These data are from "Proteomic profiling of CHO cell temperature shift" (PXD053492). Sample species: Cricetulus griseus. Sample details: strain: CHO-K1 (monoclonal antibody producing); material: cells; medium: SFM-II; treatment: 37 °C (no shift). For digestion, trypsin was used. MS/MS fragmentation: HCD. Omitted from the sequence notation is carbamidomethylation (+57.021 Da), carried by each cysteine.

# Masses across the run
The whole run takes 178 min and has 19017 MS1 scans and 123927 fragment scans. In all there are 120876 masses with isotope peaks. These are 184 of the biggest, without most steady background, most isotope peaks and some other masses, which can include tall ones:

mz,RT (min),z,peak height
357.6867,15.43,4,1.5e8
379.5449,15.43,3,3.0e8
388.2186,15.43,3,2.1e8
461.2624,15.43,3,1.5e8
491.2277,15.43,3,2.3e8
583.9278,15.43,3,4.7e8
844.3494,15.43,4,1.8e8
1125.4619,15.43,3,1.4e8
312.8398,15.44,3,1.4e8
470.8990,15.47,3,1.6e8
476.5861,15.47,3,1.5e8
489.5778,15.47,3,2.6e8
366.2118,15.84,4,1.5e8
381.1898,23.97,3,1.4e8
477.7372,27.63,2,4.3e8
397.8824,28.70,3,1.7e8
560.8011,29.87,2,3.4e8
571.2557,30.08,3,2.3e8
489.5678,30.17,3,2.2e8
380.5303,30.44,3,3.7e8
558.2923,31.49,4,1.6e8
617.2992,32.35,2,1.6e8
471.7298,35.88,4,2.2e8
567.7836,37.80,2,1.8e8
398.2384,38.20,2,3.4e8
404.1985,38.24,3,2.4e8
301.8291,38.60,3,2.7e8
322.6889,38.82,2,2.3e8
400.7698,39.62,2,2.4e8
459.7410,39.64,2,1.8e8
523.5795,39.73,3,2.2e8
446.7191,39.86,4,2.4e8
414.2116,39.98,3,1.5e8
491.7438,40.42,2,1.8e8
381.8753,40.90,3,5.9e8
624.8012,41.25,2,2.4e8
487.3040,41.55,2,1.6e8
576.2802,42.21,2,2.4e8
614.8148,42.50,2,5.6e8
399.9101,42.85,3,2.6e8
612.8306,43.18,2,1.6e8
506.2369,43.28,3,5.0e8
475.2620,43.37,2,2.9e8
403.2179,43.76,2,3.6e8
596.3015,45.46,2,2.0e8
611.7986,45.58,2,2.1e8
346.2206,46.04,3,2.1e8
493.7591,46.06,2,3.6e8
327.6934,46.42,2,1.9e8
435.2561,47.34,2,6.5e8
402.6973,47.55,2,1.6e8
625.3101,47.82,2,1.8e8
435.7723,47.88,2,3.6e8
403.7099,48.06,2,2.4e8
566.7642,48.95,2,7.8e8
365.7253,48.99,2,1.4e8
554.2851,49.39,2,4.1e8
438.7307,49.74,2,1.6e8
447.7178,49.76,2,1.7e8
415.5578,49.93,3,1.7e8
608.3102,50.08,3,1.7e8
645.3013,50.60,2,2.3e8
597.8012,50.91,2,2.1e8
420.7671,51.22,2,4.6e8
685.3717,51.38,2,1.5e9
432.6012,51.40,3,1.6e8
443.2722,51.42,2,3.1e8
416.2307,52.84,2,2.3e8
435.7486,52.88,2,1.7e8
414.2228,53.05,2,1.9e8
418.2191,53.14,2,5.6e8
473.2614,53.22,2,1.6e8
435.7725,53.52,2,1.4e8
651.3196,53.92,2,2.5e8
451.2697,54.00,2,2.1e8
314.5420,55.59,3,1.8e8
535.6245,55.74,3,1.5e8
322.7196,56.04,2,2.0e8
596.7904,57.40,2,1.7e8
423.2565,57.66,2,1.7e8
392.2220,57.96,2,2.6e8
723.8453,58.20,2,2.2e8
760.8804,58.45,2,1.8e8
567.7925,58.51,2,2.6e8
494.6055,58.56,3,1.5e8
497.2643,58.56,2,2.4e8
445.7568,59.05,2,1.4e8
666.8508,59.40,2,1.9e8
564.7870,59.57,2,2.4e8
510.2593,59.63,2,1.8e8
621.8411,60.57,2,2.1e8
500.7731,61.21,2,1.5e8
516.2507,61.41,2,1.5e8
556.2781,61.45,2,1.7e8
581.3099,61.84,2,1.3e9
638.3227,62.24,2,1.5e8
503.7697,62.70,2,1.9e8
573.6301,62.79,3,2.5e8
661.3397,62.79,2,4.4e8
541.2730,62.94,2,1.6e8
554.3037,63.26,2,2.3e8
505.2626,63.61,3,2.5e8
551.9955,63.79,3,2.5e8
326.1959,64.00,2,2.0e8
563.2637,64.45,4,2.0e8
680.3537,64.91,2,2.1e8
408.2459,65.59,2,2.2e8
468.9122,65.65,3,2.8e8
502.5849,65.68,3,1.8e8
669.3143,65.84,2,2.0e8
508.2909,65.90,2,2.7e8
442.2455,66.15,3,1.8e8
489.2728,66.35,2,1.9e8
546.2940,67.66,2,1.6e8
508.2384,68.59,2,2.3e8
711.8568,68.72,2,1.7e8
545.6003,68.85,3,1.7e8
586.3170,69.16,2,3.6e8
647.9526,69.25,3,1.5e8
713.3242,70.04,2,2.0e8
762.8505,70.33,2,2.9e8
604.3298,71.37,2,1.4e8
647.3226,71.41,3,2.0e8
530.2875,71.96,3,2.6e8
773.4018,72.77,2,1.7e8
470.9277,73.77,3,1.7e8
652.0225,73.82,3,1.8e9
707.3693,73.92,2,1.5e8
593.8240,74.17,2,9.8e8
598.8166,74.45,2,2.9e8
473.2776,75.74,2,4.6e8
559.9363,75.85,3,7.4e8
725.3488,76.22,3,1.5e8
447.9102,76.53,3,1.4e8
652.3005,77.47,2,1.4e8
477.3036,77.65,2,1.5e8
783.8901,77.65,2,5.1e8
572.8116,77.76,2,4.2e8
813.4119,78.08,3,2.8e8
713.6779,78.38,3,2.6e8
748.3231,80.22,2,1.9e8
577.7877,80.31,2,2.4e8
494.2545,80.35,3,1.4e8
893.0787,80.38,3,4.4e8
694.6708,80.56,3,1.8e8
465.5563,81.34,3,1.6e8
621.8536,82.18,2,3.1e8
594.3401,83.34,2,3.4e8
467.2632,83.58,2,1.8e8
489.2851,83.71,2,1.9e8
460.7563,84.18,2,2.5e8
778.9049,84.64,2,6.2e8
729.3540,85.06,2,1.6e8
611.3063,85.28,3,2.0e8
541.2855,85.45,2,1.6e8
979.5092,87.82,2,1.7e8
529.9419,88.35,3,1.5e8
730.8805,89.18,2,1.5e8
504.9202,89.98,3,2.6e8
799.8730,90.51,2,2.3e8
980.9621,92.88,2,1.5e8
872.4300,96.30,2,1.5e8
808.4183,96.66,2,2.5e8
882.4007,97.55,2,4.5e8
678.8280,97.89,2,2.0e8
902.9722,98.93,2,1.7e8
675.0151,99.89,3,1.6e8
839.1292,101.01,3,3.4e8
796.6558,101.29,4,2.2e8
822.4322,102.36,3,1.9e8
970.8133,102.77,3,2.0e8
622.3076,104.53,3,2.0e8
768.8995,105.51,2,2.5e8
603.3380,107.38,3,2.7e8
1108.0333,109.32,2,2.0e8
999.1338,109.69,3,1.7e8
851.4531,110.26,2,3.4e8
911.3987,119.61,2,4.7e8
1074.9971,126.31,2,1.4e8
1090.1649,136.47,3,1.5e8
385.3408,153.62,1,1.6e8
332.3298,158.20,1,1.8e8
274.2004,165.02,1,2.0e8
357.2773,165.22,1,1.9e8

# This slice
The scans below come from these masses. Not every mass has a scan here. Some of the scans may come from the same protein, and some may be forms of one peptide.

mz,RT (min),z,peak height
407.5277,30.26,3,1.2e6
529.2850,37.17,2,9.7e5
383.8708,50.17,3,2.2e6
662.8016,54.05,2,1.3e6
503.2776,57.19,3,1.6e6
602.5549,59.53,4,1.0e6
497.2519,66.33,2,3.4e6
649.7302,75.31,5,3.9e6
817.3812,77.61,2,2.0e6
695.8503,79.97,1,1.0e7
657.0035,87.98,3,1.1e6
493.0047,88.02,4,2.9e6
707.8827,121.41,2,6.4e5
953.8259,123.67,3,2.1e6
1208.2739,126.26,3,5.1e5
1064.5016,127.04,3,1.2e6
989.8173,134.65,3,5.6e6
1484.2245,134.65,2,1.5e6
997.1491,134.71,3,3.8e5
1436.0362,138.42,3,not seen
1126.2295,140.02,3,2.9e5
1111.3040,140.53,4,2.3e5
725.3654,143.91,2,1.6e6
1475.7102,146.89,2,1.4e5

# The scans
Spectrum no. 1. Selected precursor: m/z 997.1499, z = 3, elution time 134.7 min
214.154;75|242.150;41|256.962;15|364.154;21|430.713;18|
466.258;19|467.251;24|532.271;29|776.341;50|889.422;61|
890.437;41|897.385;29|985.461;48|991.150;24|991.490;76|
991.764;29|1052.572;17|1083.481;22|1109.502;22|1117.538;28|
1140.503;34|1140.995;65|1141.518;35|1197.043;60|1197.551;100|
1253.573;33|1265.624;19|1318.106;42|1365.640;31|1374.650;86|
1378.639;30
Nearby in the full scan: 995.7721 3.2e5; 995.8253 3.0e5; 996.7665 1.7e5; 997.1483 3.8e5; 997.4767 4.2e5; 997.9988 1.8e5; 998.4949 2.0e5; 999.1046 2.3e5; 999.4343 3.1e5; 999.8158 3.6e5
Sequence: QILEILNNTGVDYETFDILEDEEVR and a sodium ion in place of a proton (+21.982 Da), position not fixed by the fragments
Chance of being right: 40%
Protein: Glutaredoxin-3 (Glrx3, A0A8C2MFP7), if the peptide is right
Labelled peaks:
- a2, 214.15
- b2, 242.15
- b4-NH3, 467.25
- y4, 532.27
- y6, 776.34
- y7, 889.42
- precursor-H2O³⁺, 991.15
- precursor-H2O³⁺ iso1, 991.49
- y18²⁺, 1083.48
- y9, 1117.54
- y19²⁺, 1140.50
- y19²⁺ iso1, 1141.00
- y20²⁺, 1197.04
- y20²⁺ iso1, 1197.55
- y21²⁺, 1253.57
- y22²⁺, 1318.11
- y11, 1365.64
- y23²⁺, 1374.65

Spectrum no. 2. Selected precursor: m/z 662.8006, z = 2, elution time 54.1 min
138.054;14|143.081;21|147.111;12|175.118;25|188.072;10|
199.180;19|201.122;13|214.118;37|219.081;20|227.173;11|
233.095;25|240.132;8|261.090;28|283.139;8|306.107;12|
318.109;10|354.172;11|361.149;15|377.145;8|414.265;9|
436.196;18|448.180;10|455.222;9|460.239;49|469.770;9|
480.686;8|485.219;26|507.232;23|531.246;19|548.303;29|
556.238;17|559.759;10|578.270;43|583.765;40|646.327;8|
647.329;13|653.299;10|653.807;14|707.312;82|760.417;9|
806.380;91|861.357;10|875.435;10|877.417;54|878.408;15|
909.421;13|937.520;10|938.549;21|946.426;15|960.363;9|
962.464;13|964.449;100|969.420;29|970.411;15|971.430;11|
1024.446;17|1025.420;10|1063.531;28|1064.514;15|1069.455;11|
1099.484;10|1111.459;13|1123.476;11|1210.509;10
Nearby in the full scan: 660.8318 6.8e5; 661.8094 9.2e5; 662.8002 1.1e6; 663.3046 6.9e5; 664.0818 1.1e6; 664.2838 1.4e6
Sequence: AAAM(ox)SAVEAATCR
Chance of being right: 99%
Protein: Pyrroline-5-carboxylate reductase 3 (H671_2g6372, A0A061IHT0)
Labelled peaks:
- b2, 143.08
- y1, 175.12
- b3, 214.12
- int. AM(ox), 219.08
- b4, 361.15
- int. AAM(ox)S, 377.15
- y3, 436.20
- b5, 448.18
- b6-CH4SO, 455.22
- y4, 507.23
- y5, 578.27
- y6, 707.31
- y7, 806.38
- y8, 877.42
- y9, 964.45

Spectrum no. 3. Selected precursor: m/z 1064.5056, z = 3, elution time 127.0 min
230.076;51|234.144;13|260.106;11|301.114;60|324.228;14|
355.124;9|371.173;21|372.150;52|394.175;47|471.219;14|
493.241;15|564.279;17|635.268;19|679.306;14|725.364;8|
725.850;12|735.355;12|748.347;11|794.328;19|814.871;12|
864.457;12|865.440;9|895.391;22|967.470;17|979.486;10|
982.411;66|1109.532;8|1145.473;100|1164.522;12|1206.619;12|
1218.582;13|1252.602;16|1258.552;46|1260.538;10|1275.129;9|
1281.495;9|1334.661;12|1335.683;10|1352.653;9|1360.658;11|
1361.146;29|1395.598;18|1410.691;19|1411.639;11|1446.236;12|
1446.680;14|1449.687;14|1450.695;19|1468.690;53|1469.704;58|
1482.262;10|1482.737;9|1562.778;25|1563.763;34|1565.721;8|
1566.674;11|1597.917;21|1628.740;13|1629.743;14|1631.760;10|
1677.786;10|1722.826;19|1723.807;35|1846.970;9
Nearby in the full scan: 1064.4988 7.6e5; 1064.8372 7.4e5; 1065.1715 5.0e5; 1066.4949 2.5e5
Sequence: DNAAVDGISLHLQDICPLLYSTDDAVCSK selected as M+1
Chance of being right: 55%
Alternatives: DNAAVDGISLHLQ(deam)DICPLLYSTDDAVCSK 25%
A deamidated peptide is hard to tell from a heavier isotope of the unmodified one.
Protein: Nuclear pore complex protein Nup155 (Nup155, A0A8C2N6I4), if the peptide is right
Labelled peaks for the first candidate:
- b2, 230.08
- y2, 234.14
- int. VC, 260.11
- b3, 301.11
- int. PLL, 324.23
- b4-NH3, 355.12
- int. ICP, 371.17
- b4, 372.15
- y3, 394.18
- b5, 471.22
- y4, 493.24
- y5, 564.28
- y6, 679.31
- b14²⁺, 725.36
- y13-H2O²⁺, 725.85
- y7, 794.33
- y14²⁺, 814.87
- y8, 895.39
- y9, 982.41
- y19-NH3²⁺, 1109.53
- y10, 1145.47
- b12, 1206.62
- y11, 1258.55
- b13, 1334.66
- y24²⁺, 1360.66
- b14, 1449.69
- y13-H2O, 1450.70
- y13, 1468.69
- y13 iso1, 1469.70
- b15, 1562.78
- y14, 1628.74
- y14 iso1, 1629.74
- b16, 1722.83
- y15-H2O, 1723.81

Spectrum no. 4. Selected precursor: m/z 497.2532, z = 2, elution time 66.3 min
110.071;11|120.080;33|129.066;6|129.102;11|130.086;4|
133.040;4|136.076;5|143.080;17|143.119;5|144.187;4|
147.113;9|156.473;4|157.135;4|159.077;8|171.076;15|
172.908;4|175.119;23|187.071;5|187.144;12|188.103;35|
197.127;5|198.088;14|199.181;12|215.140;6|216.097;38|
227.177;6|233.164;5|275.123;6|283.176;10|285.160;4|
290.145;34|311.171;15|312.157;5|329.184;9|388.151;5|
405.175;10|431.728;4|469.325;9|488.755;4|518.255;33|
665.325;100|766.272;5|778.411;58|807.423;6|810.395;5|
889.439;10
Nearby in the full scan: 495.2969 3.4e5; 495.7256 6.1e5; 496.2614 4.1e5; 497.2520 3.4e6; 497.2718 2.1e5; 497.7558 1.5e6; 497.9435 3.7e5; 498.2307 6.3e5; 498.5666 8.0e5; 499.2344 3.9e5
Sequence: NTLFLDDR
Chance of being right: 99%
Protein: Acid ceramidase (Asah1, A0A9J7EZ11)
Labelled peaks:
- imm. F, 120.08
- y1, 175.12
- int. TL-CO, 187.14
- a2, 188.10
- int. TL-H2O, 197.13
- b2-H2O, 198.09
- int. TL, 215.14
- b2, 216.10
- y2, 290.15
- b3-H2O, 311.17
- b3-NH3, 312.16
- b3, 329.18
- y3-NH3, 388.15
- y3, 405.18
- y4, 518.26
- y5, 665.33
- y6, 778.41

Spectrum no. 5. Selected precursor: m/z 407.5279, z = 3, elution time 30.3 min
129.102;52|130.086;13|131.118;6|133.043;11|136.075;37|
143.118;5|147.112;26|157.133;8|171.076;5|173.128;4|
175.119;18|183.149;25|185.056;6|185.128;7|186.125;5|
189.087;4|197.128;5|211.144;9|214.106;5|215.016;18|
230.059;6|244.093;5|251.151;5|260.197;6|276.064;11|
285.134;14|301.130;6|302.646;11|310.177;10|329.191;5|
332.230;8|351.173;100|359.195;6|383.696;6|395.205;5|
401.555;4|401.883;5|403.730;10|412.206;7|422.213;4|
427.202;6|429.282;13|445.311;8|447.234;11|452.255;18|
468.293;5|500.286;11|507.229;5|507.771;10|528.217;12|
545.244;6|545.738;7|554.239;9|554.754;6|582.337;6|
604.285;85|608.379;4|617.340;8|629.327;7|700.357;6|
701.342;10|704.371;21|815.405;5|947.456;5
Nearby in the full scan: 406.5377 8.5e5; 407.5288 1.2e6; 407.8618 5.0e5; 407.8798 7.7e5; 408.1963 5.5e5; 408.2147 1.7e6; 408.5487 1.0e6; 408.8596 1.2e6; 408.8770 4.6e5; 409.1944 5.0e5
Sequence: ICDQSGIHYK
Chance of being right: 99%
Protein: 5-taurinomethyluridine-[tRNA] synthase subunit MTO1, mitochondrial (Mto1, A0A9J7JFE2)
Labelled peaks:
- y1-H2O, 129.10
- y1-NH3, 130.09
- imm. C(cam), 133.04
- imm. Y, 136.08
- y1, 147.11
- y2, 310.18
- int. SGIH, 395.21
- y3, 447.23
- y9-H2O²⁺, 545.24
- y9-NH3²⁺, 545.74
- y5, 617.34
- y6, 704.37
- y7-NH3, 815.41
- y8, 947.46

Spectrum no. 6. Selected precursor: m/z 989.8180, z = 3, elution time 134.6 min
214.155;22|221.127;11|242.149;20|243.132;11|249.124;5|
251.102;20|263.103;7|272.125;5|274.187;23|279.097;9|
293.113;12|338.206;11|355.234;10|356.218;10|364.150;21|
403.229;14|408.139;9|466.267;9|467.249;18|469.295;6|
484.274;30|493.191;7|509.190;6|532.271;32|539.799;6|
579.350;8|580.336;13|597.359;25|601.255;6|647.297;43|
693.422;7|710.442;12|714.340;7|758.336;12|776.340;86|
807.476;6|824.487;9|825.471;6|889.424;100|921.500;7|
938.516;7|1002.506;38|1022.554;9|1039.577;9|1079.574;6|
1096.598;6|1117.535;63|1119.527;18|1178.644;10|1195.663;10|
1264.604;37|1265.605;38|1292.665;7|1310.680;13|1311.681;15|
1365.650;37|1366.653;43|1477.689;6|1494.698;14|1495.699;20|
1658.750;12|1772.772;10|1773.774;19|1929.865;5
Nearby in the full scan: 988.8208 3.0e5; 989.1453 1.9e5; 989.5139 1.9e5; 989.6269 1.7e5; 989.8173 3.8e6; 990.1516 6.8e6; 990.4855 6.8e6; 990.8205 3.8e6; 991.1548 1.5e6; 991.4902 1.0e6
Sequence: QILEILNNTGVDYETFDILEDEEVR
Chance of being right: 99%
Protein: Glutaredoxin-3 (Glrx3, A0A8C2MFP7)
Labelled peaks:
- a2, 214.16
- int. TF-CO, 221.13
- b2, 242.15
- int. LE, 243.13
- int. TF, 249.12
- int. DY-CO, 251.10
- int. FD, 263.10
- int. GVD, 272.13
- y2, 274.19
- int. DY, 279.10
- int. YE, 293.11
- b3-NH3, 338.21
- b3, 355.23
- int. ILE, 356.22
- int. TFD, 364.15
- y3, 403.23
- int. DYE, 408.14
- b4-H2O, 466.27
- b4-NH3, 467.25
- b4, 484.27
- int. ETFD, 493.19
- int. DYET, 509.19
- y4, 532.27
- b5-H2O, 579.35
- b5-NH3, 580.34
- b5, 597.36
- y5, 647.30
- b6-NH3, 693.42
- b6, 710.44
- y6-H2O, 758.34
- y6, 776.34
- b7, 824.49
- y7, 889.42
- b8-NH3, 921.50
- y8, 1002.51
- b9-NH3, 1022.55
- b9, 1039.58
- b10-NH3, 1079.57
- b10, 1096.60
- y9, 1117.54
- b11-NH3, 1178.64
- b11, 1195.66
- y10, 1264.60
- y10 iso1, 1265.61
- y11, 1365.65
- y11 iso1, 1366.65
- y12, 1494.70
- y12 iso1, 1495.70
- y14, 1772.77
- y14 iso1, 1773.77

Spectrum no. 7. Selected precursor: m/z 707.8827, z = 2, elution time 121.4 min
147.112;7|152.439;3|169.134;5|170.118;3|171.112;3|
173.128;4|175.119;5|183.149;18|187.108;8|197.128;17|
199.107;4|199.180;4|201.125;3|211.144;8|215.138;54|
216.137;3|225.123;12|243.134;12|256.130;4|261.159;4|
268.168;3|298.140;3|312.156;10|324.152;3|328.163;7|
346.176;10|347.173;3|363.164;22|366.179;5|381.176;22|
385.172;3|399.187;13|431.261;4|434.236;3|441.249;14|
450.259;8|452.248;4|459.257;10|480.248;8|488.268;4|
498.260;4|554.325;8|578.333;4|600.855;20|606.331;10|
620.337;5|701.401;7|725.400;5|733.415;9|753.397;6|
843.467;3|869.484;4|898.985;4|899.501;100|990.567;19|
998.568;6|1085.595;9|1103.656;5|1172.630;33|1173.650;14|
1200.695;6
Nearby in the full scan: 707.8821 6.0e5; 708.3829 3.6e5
Sequence: EISSVPTFLFFK
Chance of being right: 99%
Protein: Glutaredoxin-3 (Glrx3, A0A8C2MFP7)
Labelled peaks:
- y1, 147.11
- int. VP-CO, 169.13
- int. PT-CO, 171.11
- int. IS-CO, 173.13
- int. SV, 187.11
- int. VP, 197.13
- int. PT, 199.11
- int. IS, 201.13
- a2, 215.14
- b2-H2O, 225.12
- b2, 243.13
- int. FL, 261.16
- b3-H2O, 312.16
- int. PTF-H2O, 328.16
- int. PTF, 346.18
- b4-H2O, 399.19
- y3, 441.25
- int. PTFL, 459.26
- int. PTFLF, 606.33
- y5, 701.40
- int. PTFLFF, 753.40
- y7, 899.50
- y8, 998.57
- y9, 1085.60
- y10, 1172.63

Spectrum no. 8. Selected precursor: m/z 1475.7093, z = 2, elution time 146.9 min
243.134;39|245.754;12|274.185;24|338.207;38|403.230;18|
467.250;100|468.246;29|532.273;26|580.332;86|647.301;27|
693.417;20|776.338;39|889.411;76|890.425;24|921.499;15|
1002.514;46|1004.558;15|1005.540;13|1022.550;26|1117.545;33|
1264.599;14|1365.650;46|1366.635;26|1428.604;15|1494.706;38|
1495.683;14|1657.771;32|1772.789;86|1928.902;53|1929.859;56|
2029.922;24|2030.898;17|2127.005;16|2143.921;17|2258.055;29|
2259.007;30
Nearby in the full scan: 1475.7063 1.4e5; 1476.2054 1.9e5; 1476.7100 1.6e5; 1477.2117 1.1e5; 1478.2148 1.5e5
Relative to scan 6, this peptide measures about 17.03 Da lighter. Shared peaks include scan 6's y6, y7, y8, y9, y10, y11, y12 and y14. Moved by the same mass: that scan's b3 to 338.21, b4 to 467.25, b5 to 580.33, b6 to 693.42, b9 to 1022.55.
Sequence: (pyro)-QILEILNNTGVDYETFDILEDEEVR
Chance of being right: 99%
Protein: Glutaredoxin-3 (Glrx3, A0A8C2MFP7)
Labelled peaks:
- int. LE, 243.13
- y2, 274.19
- b3, 338.21
- y3, 403.23
- b4, 467.25
- y4, 532.27
- b5, 580.33
- y5, 647.30
- b6, 693.42
- y6, 776.34
- y7, 889.41
- b8, 921.50
- y8, 1002.51
- b9-H2O, 1004.56
- b9-NH3, 1005.54
- b9, 1022.55
- y9, 1117.55
- y10, 1264.60
- y11, 1365.65
- y12, 1494.71
- y13, 1657.77
- y14, 1772.79
- y16, 1928.90
- y17, 2029.92
- y19, 2258.06

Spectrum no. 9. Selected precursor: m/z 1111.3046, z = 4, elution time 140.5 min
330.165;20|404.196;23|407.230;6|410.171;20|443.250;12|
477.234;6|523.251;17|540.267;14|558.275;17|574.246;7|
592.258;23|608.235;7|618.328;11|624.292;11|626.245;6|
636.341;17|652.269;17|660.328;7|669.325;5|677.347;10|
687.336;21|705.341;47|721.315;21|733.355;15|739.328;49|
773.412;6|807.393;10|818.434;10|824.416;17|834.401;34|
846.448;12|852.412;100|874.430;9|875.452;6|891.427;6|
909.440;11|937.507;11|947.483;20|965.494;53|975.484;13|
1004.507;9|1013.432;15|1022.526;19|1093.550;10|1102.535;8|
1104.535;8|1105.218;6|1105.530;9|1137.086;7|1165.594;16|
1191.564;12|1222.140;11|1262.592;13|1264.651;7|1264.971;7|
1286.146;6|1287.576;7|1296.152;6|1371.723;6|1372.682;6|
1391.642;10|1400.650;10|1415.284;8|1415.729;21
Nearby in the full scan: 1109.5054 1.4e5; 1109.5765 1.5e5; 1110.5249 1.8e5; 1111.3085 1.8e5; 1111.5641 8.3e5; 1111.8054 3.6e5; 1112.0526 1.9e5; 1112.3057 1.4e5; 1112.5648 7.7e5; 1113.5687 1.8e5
Sequence: TYSNWPTYPQLYVSGELIGGLDIIKELEASEELDTICPK
Chance of being right: 90%
Protein: Glutaredoxin-3 (Glrx3, A0A8C2MFP7)
Labelled peaks:
- y3, 404.20
- y5, 618.33
- b5, 652.27
- y6, 733.36
- y7, 846.45
- y8, 975.48
- b8, 1013.43
- y9, 1104.54
- y9 iso1, 1105.53
- y20²⁺, 1137.09
- y21²⁺, 1165.59
- y10, 1191.56
- y22²⁺, 1222.14
- y11, 1262.59
- y25²⁺, 1371.72
- y12, 1391.64

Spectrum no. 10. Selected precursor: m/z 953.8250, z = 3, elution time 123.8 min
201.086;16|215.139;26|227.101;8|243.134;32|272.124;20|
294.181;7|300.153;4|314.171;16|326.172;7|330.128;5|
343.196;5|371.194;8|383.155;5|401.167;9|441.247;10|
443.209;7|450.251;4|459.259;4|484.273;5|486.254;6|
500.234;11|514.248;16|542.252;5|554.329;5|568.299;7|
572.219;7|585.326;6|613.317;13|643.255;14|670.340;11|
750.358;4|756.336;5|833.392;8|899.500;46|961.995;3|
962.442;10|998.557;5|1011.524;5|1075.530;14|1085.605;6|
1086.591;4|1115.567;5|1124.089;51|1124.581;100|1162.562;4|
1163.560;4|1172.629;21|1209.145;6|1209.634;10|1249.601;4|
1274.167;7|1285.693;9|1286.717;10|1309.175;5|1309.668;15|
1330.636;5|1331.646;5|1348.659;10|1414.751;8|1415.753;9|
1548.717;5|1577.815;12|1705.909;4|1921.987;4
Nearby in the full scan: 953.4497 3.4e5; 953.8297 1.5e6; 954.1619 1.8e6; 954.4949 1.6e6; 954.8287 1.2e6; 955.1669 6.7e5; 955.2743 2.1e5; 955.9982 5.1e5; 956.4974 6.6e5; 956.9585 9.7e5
Relative to scan 7, this peptide measures about 1444.70 Da heavier. The peaks in common include scan 7's y3, y7, y8, y9 and y10.
Sequence: LEAEAVPEVSEKYEISSVPTFLFFK
Chance of being right: 99%
Protein: Glutaredoxin-3 (Glrx3, A0A8C2MFP7)
Labelled peaks:
- int. EA, 201.09
- a2, 215.14
- int. PE, 227.10
- b2, 243.13
- int. AEA, 272.12
- y2, 294.18
- int. EAV, 300.15
- b3, 314.17
- int. VPE, 326.17
- int. EAE, 330.13
- int. AEAV, 371.19
- int. EAEA, 401.17
- y3, 441.25
- b4, 443.21
- y7²⁺, 450.25
- int. PTFL, 459.26
- a5, 486.25
- b5, 514.25
- y4, 554.33
- a6, 585.33
- b6, 613.32
- int. PEVSEK, 670.34
- y7, 899.50
- y8, 998.56
- y9, 1085.61
- y19-NH3²⁺, 1115.57
- y19²⁺, 1124.09
- y19²⁺ iso1, 1124.58
- y10, 1172.63
- y21²⁺, 1209.15
- y23²⁺, 1309.18
- y23²⁺ iso1, 1309.67
- b24-NH3²⁺, 1348.66
- y12, 1414.75
- y12 iso1, 1415.75
- y13, 1577.82
- y14, 1705.91
- y16, 1921.99

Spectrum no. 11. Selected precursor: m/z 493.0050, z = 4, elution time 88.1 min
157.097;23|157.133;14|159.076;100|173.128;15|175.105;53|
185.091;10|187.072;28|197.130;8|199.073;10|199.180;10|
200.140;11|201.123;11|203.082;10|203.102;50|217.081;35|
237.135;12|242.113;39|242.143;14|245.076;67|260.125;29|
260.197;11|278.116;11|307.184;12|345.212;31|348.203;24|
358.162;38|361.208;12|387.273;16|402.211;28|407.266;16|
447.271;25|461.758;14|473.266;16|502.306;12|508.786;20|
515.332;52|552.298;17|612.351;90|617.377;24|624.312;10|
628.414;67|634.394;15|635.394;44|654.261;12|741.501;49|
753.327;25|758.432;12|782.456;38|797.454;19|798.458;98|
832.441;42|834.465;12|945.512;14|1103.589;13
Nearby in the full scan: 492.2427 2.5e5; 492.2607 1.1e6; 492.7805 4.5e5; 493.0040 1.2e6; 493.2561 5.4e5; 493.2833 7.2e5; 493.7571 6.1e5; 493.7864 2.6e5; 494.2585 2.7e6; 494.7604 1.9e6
Sequence: VDGHSWALSAIDDLKVDK
Chance of being right: 90%
Protein: Nuclear pore complex protein Nup155 (Nup155, A0A8C2N6I4)
Labelled peaks:
- y3, 361.21
- y8²⁺, 473.27
- y9²⁺, 508.79
- y10²⁺, 552.30
- b7, 753.33
- y7, 832.44
- y8, 945.51
- y10, 1103.59
Looks chimeric with: DELLQVLR/2 at m/z 493.29, with b2 245.08, b3 358.16, y3 387.27, y4 515.33, y5 628.41, y6 741.50

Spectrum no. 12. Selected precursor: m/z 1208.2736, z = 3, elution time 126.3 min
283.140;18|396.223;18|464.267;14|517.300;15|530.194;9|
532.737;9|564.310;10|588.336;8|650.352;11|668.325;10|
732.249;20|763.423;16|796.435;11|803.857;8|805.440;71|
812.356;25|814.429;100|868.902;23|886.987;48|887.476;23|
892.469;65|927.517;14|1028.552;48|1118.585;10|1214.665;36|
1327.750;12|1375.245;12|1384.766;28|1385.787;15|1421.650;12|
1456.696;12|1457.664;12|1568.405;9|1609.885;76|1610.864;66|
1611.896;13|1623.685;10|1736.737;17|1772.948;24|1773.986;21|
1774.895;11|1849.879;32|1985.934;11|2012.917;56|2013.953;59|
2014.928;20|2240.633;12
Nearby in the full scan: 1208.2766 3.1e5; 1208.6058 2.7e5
Sequence: VHQVWLEPEGMDSDLIYPQGLSVTLPAELQEK selected as M+1
Chance of being right: 99%
Protein: 5-taurinomethyluridine-[tRNA] synthase subunit MTO1, mitochondrial (Mto1, A0A9J7JFE2)
Labelled peaks:
- int. PQG, 283.14
- int. PQGL, 396.22
- b4, 464.27
- y4, 517.30
- int. PEGMD, 530.19
- y10²⁺, 564.31
- b5, 650.35
- int. PAELQE, 668.33
- b6, 763.42
- y7-H2O, 796.44
- b14-NH3²⁺, 803.86
- y15²⁺, 805.44
- b14²⁺, 812.36
- y7, 814.43
- b15²⁺, 868.90
- y16²⁺, 886.99
- b7, 892.47
- y8, 927.52
- y9, 1028.55
- b9, 1118.59
- y11, 1214.67
- y12, 1327.75
- y13, 1384.77
- b12, 1421.65
- y15, 1609.89
- b14, 1623.69
- y16, 1772.95
- b16, 1849.88
- b17, 2012.92

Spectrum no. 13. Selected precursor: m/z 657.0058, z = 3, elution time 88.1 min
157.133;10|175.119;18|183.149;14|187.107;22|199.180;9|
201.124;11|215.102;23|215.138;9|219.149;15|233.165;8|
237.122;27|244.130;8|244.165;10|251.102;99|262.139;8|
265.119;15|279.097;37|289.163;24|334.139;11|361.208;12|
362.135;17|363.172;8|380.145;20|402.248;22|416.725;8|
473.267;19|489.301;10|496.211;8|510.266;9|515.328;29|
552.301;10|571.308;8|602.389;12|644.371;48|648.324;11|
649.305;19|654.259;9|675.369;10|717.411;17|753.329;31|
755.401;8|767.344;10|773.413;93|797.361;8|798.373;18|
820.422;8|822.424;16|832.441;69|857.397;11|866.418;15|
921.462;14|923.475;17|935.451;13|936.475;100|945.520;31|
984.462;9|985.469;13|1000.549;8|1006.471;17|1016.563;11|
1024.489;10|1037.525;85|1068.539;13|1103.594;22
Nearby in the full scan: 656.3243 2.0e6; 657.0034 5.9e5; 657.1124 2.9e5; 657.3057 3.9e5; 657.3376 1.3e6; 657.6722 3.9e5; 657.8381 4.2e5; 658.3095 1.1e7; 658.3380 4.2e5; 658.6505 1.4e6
The same neutral mass as scan 11, in a different charge state and at about the same time. Recurring here: scan 11's b7, y3, y7, y8, y8²⁺, y10 and y10²⁺.
Sequence: VDGHSWALSAIDDLKVDK
Chance of being right: 99%
Protein: Nuclear pore complex protein Nup155 (Nup155, A0A8C2N6I4)
Labelled peaks:
- a2, 187.11
- b2, 215.10
- a3, 244.13
- y2, 262.14
- y3, 361.21
- y7²⁺, 416.73
- y8²⁺, 473.27
- y4, 489.30
- b5, 496.21
- y10²⁺, 552.30
- y5, 602.39
- y12²⁺, 644.37
- y6, 717.41
- b7, 753.33
- y7, 832.44
- b8, 866.42
- b9-H2O, 935.45
- y8, 945.52
- b10-H2O, 1006.47
- y9, 1016.56
- b10, 1024.49
- y10, 1103.59

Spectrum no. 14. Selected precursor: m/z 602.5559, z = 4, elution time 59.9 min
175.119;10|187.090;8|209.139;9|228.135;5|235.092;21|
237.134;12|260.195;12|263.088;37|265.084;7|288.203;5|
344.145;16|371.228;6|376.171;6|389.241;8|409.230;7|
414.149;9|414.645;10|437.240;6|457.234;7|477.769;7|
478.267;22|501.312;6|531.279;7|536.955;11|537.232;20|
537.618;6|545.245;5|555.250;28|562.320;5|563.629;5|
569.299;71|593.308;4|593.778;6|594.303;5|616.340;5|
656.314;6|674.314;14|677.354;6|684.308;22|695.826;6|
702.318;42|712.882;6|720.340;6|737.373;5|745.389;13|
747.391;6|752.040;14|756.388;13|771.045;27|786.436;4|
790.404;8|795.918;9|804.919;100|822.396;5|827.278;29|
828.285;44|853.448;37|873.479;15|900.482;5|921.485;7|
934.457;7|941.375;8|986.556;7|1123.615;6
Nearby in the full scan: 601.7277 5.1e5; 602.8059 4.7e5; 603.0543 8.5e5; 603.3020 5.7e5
Sequence: HVSSGSFPPSATEHIKEDLNVR
Chance of being right: 99%
Protein: Glutaredoxin-3 (Glrx3, A0A8C2MFP7)
Labelled peaks:
- y1, 175.12
- a2, 209.14
- int. LN, 228.14
- b2, 237.13
- int. IKE, 371.23
- y7²⁺, 437.24
- y4, 501.31
- y14³⁺, 536.96
- b6-H2O, 537.23
- b6, 555.25
- y9²⁺, 562.32
- y15³⁺, 569.30
- y5, 616.34
- y11²⁺, 677.35
- b7-H2O, 684.31
- b7, 702.32
- y12²⁺, 712.88
- y6, 745.39
- y13-H2O²⁺, 747.39
- y13²⁺, 756.39
- y14-H2O²⁺, 795.92
- y14²⁺, 804.92
- y15²⁺, 853.45
- y7, 873.48
- y8, 986.56
- y9, 1123.62

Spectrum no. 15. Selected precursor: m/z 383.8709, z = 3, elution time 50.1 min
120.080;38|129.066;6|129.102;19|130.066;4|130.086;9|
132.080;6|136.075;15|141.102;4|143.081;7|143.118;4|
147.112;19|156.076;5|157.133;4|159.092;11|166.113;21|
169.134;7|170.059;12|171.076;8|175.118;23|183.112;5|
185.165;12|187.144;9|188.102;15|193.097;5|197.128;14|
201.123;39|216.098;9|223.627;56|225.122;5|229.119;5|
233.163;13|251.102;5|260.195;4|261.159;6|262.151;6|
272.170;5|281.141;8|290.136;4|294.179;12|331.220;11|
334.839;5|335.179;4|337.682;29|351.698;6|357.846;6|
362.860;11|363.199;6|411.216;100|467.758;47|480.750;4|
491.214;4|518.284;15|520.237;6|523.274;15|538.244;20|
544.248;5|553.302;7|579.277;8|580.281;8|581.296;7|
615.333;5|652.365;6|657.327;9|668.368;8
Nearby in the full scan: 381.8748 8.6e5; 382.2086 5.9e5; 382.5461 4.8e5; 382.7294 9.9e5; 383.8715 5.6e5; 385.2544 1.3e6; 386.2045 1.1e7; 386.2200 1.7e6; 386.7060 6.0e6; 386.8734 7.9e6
Sequence: NTLFLDDRR
Chance of being right: 99%
Protein: Acid ceramidase (Asah1, A0A9J7EZ11)
Labelled peaks:
- imm. F, 120.08
- y2²⁺, 166.11
- y1, 175.12
- a2, 188.10
- int. LD-CO, 201.12
- b2, 216.10
- y3²⁺, 223.63
- int. LD, 229.12
- int. LF-CO, 233.16
- int. LF, 261.16
- y4²⁺, 281.14
- y2, 331.22
- y5²⁺, 337.68
- y6²⁺, 411.22
- y7²⁺, 467.76
- int. FLDD, 491.21
- y8²⁺, 518.28
- y4-NH3, 544.25
- y5-NH3, 657.33

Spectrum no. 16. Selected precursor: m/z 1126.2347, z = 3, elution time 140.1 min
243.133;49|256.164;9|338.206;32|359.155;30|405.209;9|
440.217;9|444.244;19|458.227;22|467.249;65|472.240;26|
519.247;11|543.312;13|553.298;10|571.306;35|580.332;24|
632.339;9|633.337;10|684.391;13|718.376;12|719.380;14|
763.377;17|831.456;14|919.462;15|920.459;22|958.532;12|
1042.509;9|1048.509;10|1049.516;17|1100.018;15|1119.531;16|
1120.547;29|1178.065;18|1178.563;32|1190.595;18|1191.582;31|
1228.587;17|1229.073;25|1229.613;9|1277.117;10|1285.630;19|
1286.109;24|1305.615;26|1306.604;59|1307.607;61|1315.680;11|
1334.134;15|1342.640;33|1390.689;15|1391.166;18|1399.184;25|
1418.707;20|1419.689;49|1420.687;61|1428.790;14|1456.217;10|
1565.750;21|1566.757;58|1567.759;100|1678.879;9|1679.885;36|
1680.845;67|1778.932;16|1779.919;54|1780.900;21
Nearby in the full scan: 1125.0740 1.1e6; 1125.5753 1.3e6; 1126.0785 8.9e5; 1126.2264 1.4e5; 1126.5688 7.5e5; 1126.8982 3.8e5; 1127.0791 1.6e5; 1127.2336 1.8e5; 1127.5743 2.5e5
Compared with scan 8, this peptide measures about 426.28 Da heavier. Shared peaks include that scan's b3, b4 and b5. Shifted by that mass: that scan's y4 to 958.53 (y8 here), y7 to 1315.68 (y11 here), y8 to 1428.79 (y12 here).
Sequence: (pyro)-QILEILNNTGVDYETFDILEDEEVRQGLK
Chance of being right: 90%
Protein: Glutaredoxin-3 (Glrx3, A0A8C2MFP7)
Labelled peaks:
- b3, 338.21
- b4, 467.25
- b5, 580.33
- y8, 958.53
- y17²⁺, 1042.51
- y18²⁺, 1100.02
- precursor-NH3³⁺, 1120.55
- y20²⁺, 1178.07
- y20²⁺ iso1, 1178.56
- y21²⁺, 1228.59
- y22-NH3²⁺, 1277.12
- y22²⁺, 1285.63
- y11, 1315.68
- y23-NH3²⁺, 1334.13
- y23²⁺, 1342.64
- y24-NH3²⁺, 1390.69
- y24²⁺, 1399.18
- y12, 1428.79
- b14-H2O, 1567.76
Looks chimeric with: ISDGVVLFIDAAEGVMLNTER/2 at m/z 1125.07, with y3 405.21, b5 472.24, y4 519.25, b6 571.31, b7 684.39, y6 763.38, b8 831.46, y8 919.46, y9 1048.51, y14 1565.75

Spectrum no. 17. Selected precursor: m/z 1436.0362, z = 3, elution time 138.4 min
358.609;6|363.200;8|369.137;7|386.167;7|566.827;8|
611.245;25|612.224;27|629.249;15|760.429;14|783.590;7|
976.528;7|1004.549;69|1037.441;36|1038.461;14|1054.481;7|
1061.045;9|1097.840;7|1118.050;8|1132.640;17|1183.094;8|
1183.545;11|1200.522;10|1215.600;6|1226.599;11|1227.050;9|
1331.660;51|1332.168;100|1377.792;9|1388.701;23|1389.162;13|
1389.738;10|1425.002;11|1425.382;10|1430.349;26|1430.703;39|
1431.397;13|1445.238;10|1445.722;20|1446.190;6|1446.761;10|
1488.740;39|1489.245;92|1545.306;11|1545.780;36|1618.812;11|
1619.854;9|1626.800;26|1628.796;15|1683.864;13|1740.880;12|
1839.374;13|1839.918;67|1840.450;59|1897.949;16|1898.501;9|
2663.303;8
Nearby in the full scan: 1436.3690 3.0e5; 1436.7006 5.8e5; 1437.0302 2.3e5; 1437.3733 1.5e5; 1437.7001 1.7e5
Sequence: QQEQDPTNLYISNLPLSMDEQELENMLKPFGQVISTR
Chance of being right: 90%
Protein: RNA-binding motif, single-stranded-interacting protein 1 isoform X1 (Rbms1, A0A9J7G6P3)
Labelled peaks:
- y3, 363.20
- b3-NH3, 369.14
- b3, 386.17
- y10²⁺, 566.83
- b5-H2O, 611.25
- b5-NH3, 612.22
- b5, 629.25
- y7, 760.43
- y9, 1004.55
- b9-NH3, 1037.44
- b9, 1054.48
- y10, 1132.64
- y20²⁺, 1183.09
- b10-NH3, 1200.52
- y21²⁺, 1226.60
- y23²⁺, 1331.66
- y23²⁺ iso1, 1332.17
- precursor-NH3³⁺, 1430.35
- y25²⁺, 1445.24
- y26²⁺, 1488.74
- y26²⁺ iso1, 1489.25
- y27²⁺, 1545.31
- y14, 1619.85
- y28²⁺, 1626.80

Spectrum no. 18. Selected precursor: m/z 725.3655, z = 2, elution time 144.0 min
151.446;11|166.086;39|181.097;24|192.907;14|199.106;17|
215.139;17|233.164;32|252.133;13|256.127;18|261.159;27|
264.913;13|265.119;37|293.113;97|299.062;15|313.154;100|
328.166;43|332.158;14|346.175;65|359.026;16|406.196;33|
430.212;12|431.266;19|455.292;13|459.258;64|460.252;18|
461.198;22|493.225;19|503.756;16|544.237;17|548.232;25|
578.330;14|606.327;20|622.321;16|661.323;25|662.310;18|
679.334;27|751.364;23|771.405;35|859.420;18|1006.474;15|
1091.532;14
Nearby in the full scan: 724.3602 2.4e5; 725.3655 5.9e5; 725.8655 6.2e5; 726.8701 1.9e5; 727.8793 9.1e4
Sequence: YEISSVPTFLFF
Chance of being right: 99%
Protein: Glutaredoxin-3 (Glrx3, A0A8C2MFP7)
Labelled peaks:
- y1, 166.09
- int. PT-H2O, 181.10
- int. PT, 199.11
- int. FL-CO, 233.16
- int. FL, 261.16
- a2, 265.12
- b2, 293.11
- y2, 313.15
- int. PTF-H2O, 328.17
- int. PTF, 346.18
- b3, 406.20
- int. PTFL, 459.26
- b4, 493.23
- int. PTFLF, 606.33
- b6-H2O, 661.32
- b6, 679.33
- y6, 771.41
- b8-H2O, 859.42

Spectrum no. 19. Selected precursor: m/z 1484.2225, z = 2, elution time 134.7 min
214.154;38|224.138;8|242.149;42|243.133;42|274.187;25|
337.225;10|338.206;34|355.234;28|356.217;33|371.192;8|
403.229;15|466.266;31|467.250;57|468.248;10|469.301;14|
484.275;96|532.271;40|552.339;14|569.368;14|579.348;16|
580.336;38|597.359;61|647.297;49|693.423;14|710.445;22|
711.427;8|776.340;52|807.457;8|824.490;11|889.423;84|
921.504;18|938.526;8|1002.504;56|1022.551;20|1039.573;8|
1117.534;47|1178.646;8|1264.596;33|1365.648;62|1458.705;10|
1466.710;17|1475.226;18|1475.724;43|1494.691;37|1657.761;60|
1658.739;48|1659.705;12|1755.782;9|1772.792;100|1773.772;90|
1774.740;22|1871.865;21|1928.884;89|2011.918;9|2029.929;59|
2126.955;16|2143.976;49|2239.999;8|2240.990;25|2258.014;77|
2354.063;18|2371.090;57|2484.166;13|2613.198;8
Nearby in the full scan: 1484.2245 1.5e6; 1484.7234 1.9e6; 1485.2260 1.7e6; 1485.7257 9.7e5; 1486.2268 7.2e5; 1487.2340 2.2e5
Same neutral mass as scan 6, at another charge and at about the same time. Recurring here: scan 6's y6, y7, y8, y9, y10, y11, y12 and y14.
Sequence: QILEILNNTGVDYETFDILEDEEVR
Chance of being right: 99%
Protein: Glutaredoxin-3 (Glrx3, A0A8C2MFP7)
Labelled peaks:
- a2, 214.15
- b2-H2O, 224.14
- b2, 242.15
- int. LE, 243.13
- y2, 274.19
- b3-H2O, 337.23
- b3-NH3, 338.21
- b3, 355.23
- int. ILE, 356.22
- y3, 403.23
- b4-H2O, 466.27
- b4-NH3, 467.25
- int. ILEI, 469.30
- b4, 484.28
- y4, 532.27
- a5, 569.37
- b5-H2O, 579.35
- b5-NH3, 580.34
- b5, 597.36
- y5, 647.30
- b6-NH3, 693.42
- b6, 710.45
- y6, 776.34
- b7-NH3, 807.46
- b7, 824.49
- y7, 889.42
- b8-NH3, 921.50
- b8, 938.53
- y8, 1002.50
- b9-NH3, 1022.55
- b9, 1039.57
- y9, 1117.53
- b11-NH3, 1178.65
- y10, 1264.60
- y11, 1365.65
- precursor-H2O²⁺, 1475.23
- precursor-NH3²⁺, 1475.72
- y12, 1494.69
- y13, 1657.76
- y14, 1772.79
- y15, 1871.87
- y16, 1928.88
- y17-H2O, 2011.92
- y17, 2029.93
- y18-NH3, 2126.96
- y18, 2143.98
- y19-H2O, 2240.00
- y19-NH3, 2240.99
- y19, 2258.01
- y20-NH3, 2354.06
- y20, 2371.09
- y21, 2484.17
- y22, 2613.20

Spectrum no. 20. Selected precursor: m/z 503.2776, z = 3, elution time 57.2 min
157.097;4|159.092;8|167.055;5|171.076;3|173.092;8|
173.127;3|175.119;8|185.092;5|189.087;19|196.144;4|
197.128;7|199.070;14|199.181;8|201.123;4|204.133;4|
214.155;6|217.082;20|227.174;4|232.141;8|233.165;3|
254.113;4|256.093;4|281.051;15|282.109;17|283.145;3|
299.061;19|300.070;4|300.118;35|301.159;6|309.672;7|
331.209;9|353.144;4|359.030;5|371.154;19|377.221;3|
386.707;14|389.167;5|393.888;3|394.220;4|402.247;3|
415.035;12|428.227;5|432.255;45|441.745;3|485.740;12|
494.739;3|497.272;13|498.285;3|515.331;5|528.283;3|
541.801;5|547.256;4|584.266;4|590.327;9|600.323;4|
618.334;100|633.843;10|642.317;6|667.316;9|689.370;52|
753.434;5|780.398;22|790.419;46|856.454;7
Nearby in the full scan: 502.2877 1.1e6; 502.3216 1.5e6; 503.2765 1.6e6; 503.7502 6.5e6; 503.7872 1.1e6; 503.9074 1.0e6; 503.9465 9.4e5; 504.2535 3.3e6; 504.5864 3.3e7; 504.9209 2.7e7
Sequence: QISPSLETHLVQR
Chance of being right: 90%
Protein: 5-taurinomethyluridine-[tRNA] synthase subunit MTO1, mitochondrial (Mto1, A0A9J7JFE2)
Labelled peaks:
- y1, 175.12
- a2, 214.16
- y6²⁺, 377.22
- y10³⁺, 393.89
- y10³⁺ iso1, 394.22
- y3, 402.25
- y7²⁺, 441.75
- precursor-H2O³⁺, 497.27
- y8²⁺, 498.29
- y4, 515.33
- y9²⁺, 541.80
- y10²⁺, 590.33
- y11²⁺, 633.84
- y6, 753.43
Looks chimeric with: DTTAWTVGR/2 at m/z 503.75, with b2 217.08, y2 232.14, y3 331.21, b4 389.17, y4 432.26, y5 618.33, y6 689.37, y7 790.42

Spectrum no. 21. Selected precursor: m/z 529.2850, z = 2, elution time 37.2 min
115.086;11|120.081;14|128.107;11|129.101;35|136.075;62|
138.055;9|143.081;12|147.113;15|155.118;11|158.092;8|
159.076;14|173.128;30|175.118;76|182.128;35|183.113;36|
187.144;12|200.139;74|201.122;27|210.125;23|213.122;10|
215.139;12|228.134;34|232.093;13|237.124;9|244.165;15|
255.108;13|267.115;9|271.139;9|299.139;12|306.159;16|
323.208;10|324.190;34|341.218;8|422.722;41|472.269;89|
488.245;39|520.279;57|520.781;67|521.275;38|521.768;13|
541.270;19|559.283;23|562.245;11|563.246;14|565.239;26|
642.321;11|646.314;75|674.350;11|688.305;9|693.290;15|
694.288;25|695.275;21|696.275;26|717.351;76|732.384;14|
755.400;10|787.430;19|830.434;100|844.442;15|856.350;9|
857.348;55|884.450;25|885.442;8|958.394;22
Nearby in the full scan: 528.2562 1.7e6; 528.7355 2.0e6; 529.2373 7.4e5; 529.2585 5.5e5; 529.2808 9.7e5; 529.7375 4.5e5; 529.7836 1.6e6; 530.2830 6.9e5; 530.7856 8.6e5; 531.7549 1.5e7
Sequence: QVLASAPTDR
Chance of being right: 99%
Protein: Pyrroline-5-carboxylate reductase 3 (H671_2g6372, A0A061IHT0)
Labelled peaks:
- y1-NH3, 158.09
- int. AS, 159.08
- y1, 175.12
- a2, 200.14
- b2-H2O, 210.13
- b2, 228.13
- y5-H2O²⁺, 271.14
- b3-H2O, 323.21
- b3-NH3, 324.19
- b3, 341.22
- y4, 488.25
- precursor-H2O²⁺, 520.28
- precursor-H2O²⁺ iso1, 520.78
- y5-H2O, 541.27
- y5, 559.28
- y6, 646.31
- y7, 717.35
- y8, 830.43

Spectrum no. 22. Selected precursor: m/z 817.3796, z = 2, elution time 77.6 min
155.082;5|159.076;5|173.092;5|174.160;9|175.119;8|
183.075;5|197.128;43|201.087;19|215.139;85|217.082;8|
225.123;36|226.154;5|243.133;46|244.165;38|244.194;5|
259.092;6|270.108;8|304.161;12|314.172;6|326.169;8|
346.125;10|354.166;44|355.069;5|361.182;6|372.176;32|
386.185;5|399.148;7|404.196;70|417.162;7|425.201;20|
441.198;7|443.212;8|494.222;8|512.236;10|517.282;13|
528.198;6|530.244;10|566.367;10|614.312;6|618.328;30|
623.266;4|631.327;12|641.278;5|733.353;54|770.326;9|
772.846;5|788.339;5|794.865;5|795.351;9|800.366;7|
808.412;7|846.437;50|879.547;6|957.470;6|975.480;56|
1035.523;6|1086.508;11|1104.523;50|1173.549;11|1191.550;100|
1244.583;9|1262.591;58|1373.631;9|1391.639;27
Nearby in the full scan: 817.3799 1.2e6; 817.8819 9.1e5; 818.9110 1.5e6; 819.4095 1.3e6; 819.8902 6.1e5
Against scan 9, the neutral mass is about 2808.44 Da lighter. Recurring here: scan 9's y5, y6, y7, y8, y9, y10, y11 and y12.
Sequence: ELEASEELDTICPK
Chance of being right: 99%
Protein: Glutaredoxin-3 (Glrx3, A0A8C2MFP7)
Labelled peaks:
- int. AS, 159.08
- int. EA-CO, 173.09
- int. EA-H2O, 183.08
- int. EA, 201.09
- a2, 215.14
- int. SE, 217.08
- b2-H2O, 225.12
- y2-H2O, 226.15
- b2, 243.13
- y2, 244.17
- int. EE, 259.09
- int. LEA, 314.17
- int. SEE, 346.13
- b3-H2O, 354.17
- b3, 372.18
- y3-H2O, 386.19
- y3, 404.20
- int. EASE, 417.16
- b4-H2O, 425.20
- b4, 443.21
- b5-H2O, 512.24
- y4, 517.28
- b5, 530.24
- y5, 618.33
- b6-H2O, 641.28
- y6, 733.35
- b7-H2O, 770.33
- y7, 846.44
- y8-H2O, 957.47
- y8, 975.48
- y9-H2O, 1086.51
- y9, 1104.52
- y10-H2O, 1173.55
- y10, 1191.55
- y11-H2O, 1244.58
- y11, 1262.59
- y12-H2O, 1373.63
- y12, 1391.64

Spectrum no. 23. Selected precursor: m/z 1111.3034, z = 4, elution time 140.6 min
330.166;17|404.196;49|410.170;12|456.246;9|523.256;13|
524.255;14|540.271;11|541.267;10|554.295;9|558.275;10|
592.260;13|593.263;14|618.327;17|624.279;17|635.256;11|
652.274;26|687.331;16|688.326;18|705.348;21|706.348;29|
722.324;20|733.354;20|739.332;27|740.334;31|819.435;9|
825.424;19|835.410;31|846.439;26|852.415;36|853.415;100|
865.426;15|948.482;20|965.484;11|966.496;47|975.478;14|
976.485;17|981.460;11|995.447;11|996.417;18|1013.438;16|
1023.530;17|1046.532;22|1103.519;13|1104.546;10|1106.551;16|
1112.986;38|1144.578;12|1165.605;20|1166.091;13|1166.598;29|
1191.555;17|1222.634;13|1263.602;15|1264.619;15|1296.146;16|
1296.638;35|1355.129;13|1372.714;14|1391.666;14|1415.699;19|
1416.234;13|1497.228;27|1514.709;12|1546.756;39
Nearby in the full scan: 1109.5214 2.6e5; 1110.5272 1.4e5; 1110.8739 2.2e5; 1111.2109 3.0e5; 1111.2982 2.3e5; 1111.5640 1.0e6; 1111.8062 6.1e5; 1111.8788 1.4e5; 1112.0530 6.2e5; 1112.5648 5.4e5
The same precursor as scan 9 and at about the same time. Shared peaks include that scan's b5, b8, y3, y5, y6, y7, y8 and y10.
Sequence: TYSNWPTYPQLYVSGELIGGLDIIKELEASEELDTICPK
Chance of being right: 90%
Protein: Glutaredoxin-3 (Glrx3, A0A8C2MFP7)
Labelled peaks:
- y3, 404.20
- y5, 618.33
- a5, 624.28
- b5, 652.27
- y6, 733.35
- y7, 846.44
- y8, 975.48
- b8-NH3, 996.42
- b8, 1013.44
- y10, 1191.56

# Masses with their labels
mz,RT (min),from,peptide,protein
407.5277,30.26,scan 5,ICDQSGIHYK,Mto1
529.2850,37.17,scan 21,QVLASAPTDR,Pyrroline-5-carboxylate reductase 3 (A0A061IHT0)
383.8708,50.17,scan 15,NTLFLDDRR,Asah1
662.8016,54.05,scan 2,AAAM(ox)SAVEAATCR,Pyrroline-5-carboxylate reductase 3 (A0A061IHT0)
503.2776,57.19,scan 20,QISPSLETHLVQR,Mto1
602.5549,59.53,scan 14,HVSSGSFPPSATEHIKEDLNVR,Glrx3
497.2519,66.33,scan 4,NTLFLDDR,Asah1
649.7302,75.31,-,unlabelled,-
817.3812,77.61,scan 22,ELEASEELDTICPK,Glrx3
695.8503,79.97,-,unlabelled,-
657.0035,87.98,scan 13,VDGHSWALSAIDDLKVDK,Nup155
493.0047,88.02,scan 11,VDGHSWALSAIDDLKVDK,Nup155
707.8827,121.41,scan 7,EISSVPTFLFFK,Glrx3
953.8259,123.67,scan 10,LEAEAVPEVSEKYEISSVPTFLFFK,Glrx3
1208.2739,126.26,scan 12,VHQVWLEPEGMDSDLIYPQGLSVTLPAELQEK selected as M+1,Mto1
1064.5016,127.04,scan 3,DNAAVDGISLHLQDICPLLYSTDDAVCSK selected as M+1 (uncertain),"Nup155, if the peptide is right"
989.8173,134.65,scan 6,QILEILNNTGVDYETFDILEDEEVR,Glrx3
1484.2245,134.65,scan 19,QILEILNNTGVDYETFDILEDEEVR,Glrx3
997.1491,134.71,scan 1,"QILEILNNTGVDYETFDILEDEEVR, carrying a sodium ion in place of a proton (+21.982 Da) at an undetermined site (only a guess)","Glrx3, if the peptide is right"
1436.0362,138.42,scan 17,QQEQDPTNLYISNLPLSMDEQELENMLKPFGQVISTR,Rbms1
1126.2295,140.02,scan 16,(pyro)-QILEILNNTGVDYETFDILEDEEVRQGLK,Glrx3
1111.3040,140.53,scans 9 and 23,TYSNWPTYPQLYVSGELIGGLDIIKELEASEELDTICPK,Glrx3
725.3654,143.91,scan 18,YEISSVPTFLFF,Glrx3
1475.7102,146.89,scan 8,(pyro)-QILEILNNTGVDYETFDILEDEEVR,Glrx3

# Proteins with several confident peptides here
- Scans 2 and 21: 2 peptides of Pyrroline-5-carboxylate reductase 3 (H671_2g6372, A0A061IHT0). These scans cover residues 58-67 and 276-288 of its 295 residues.
- Scans 4 and 15: 2 peptides of Acid ceramidase (Asah1, A0A9J7EZ11). These scans cover residues 381-389 of its 450 residues.
- Scans 5, 12 and 20: 3 peptides of 5-taurinomethyluridine-[tRNA] synthase subunit MTO1, mitochondrial (Mto1, A0A9J7JFE2). These scans cover residues 124-133, 350-381 and 410-422 of its 698 residues.
- Scans 6, 7, 8, 9, 10, 14, 16, 18, 19, 22 and 23: 8 peptides of Glutaredoxin-3 (Glrx3, A0A8C2MFP7). These scans cover residues 70-94, 117-138, 195-233 and 268-296 of its 337 residues. Scan 1 may belong here too.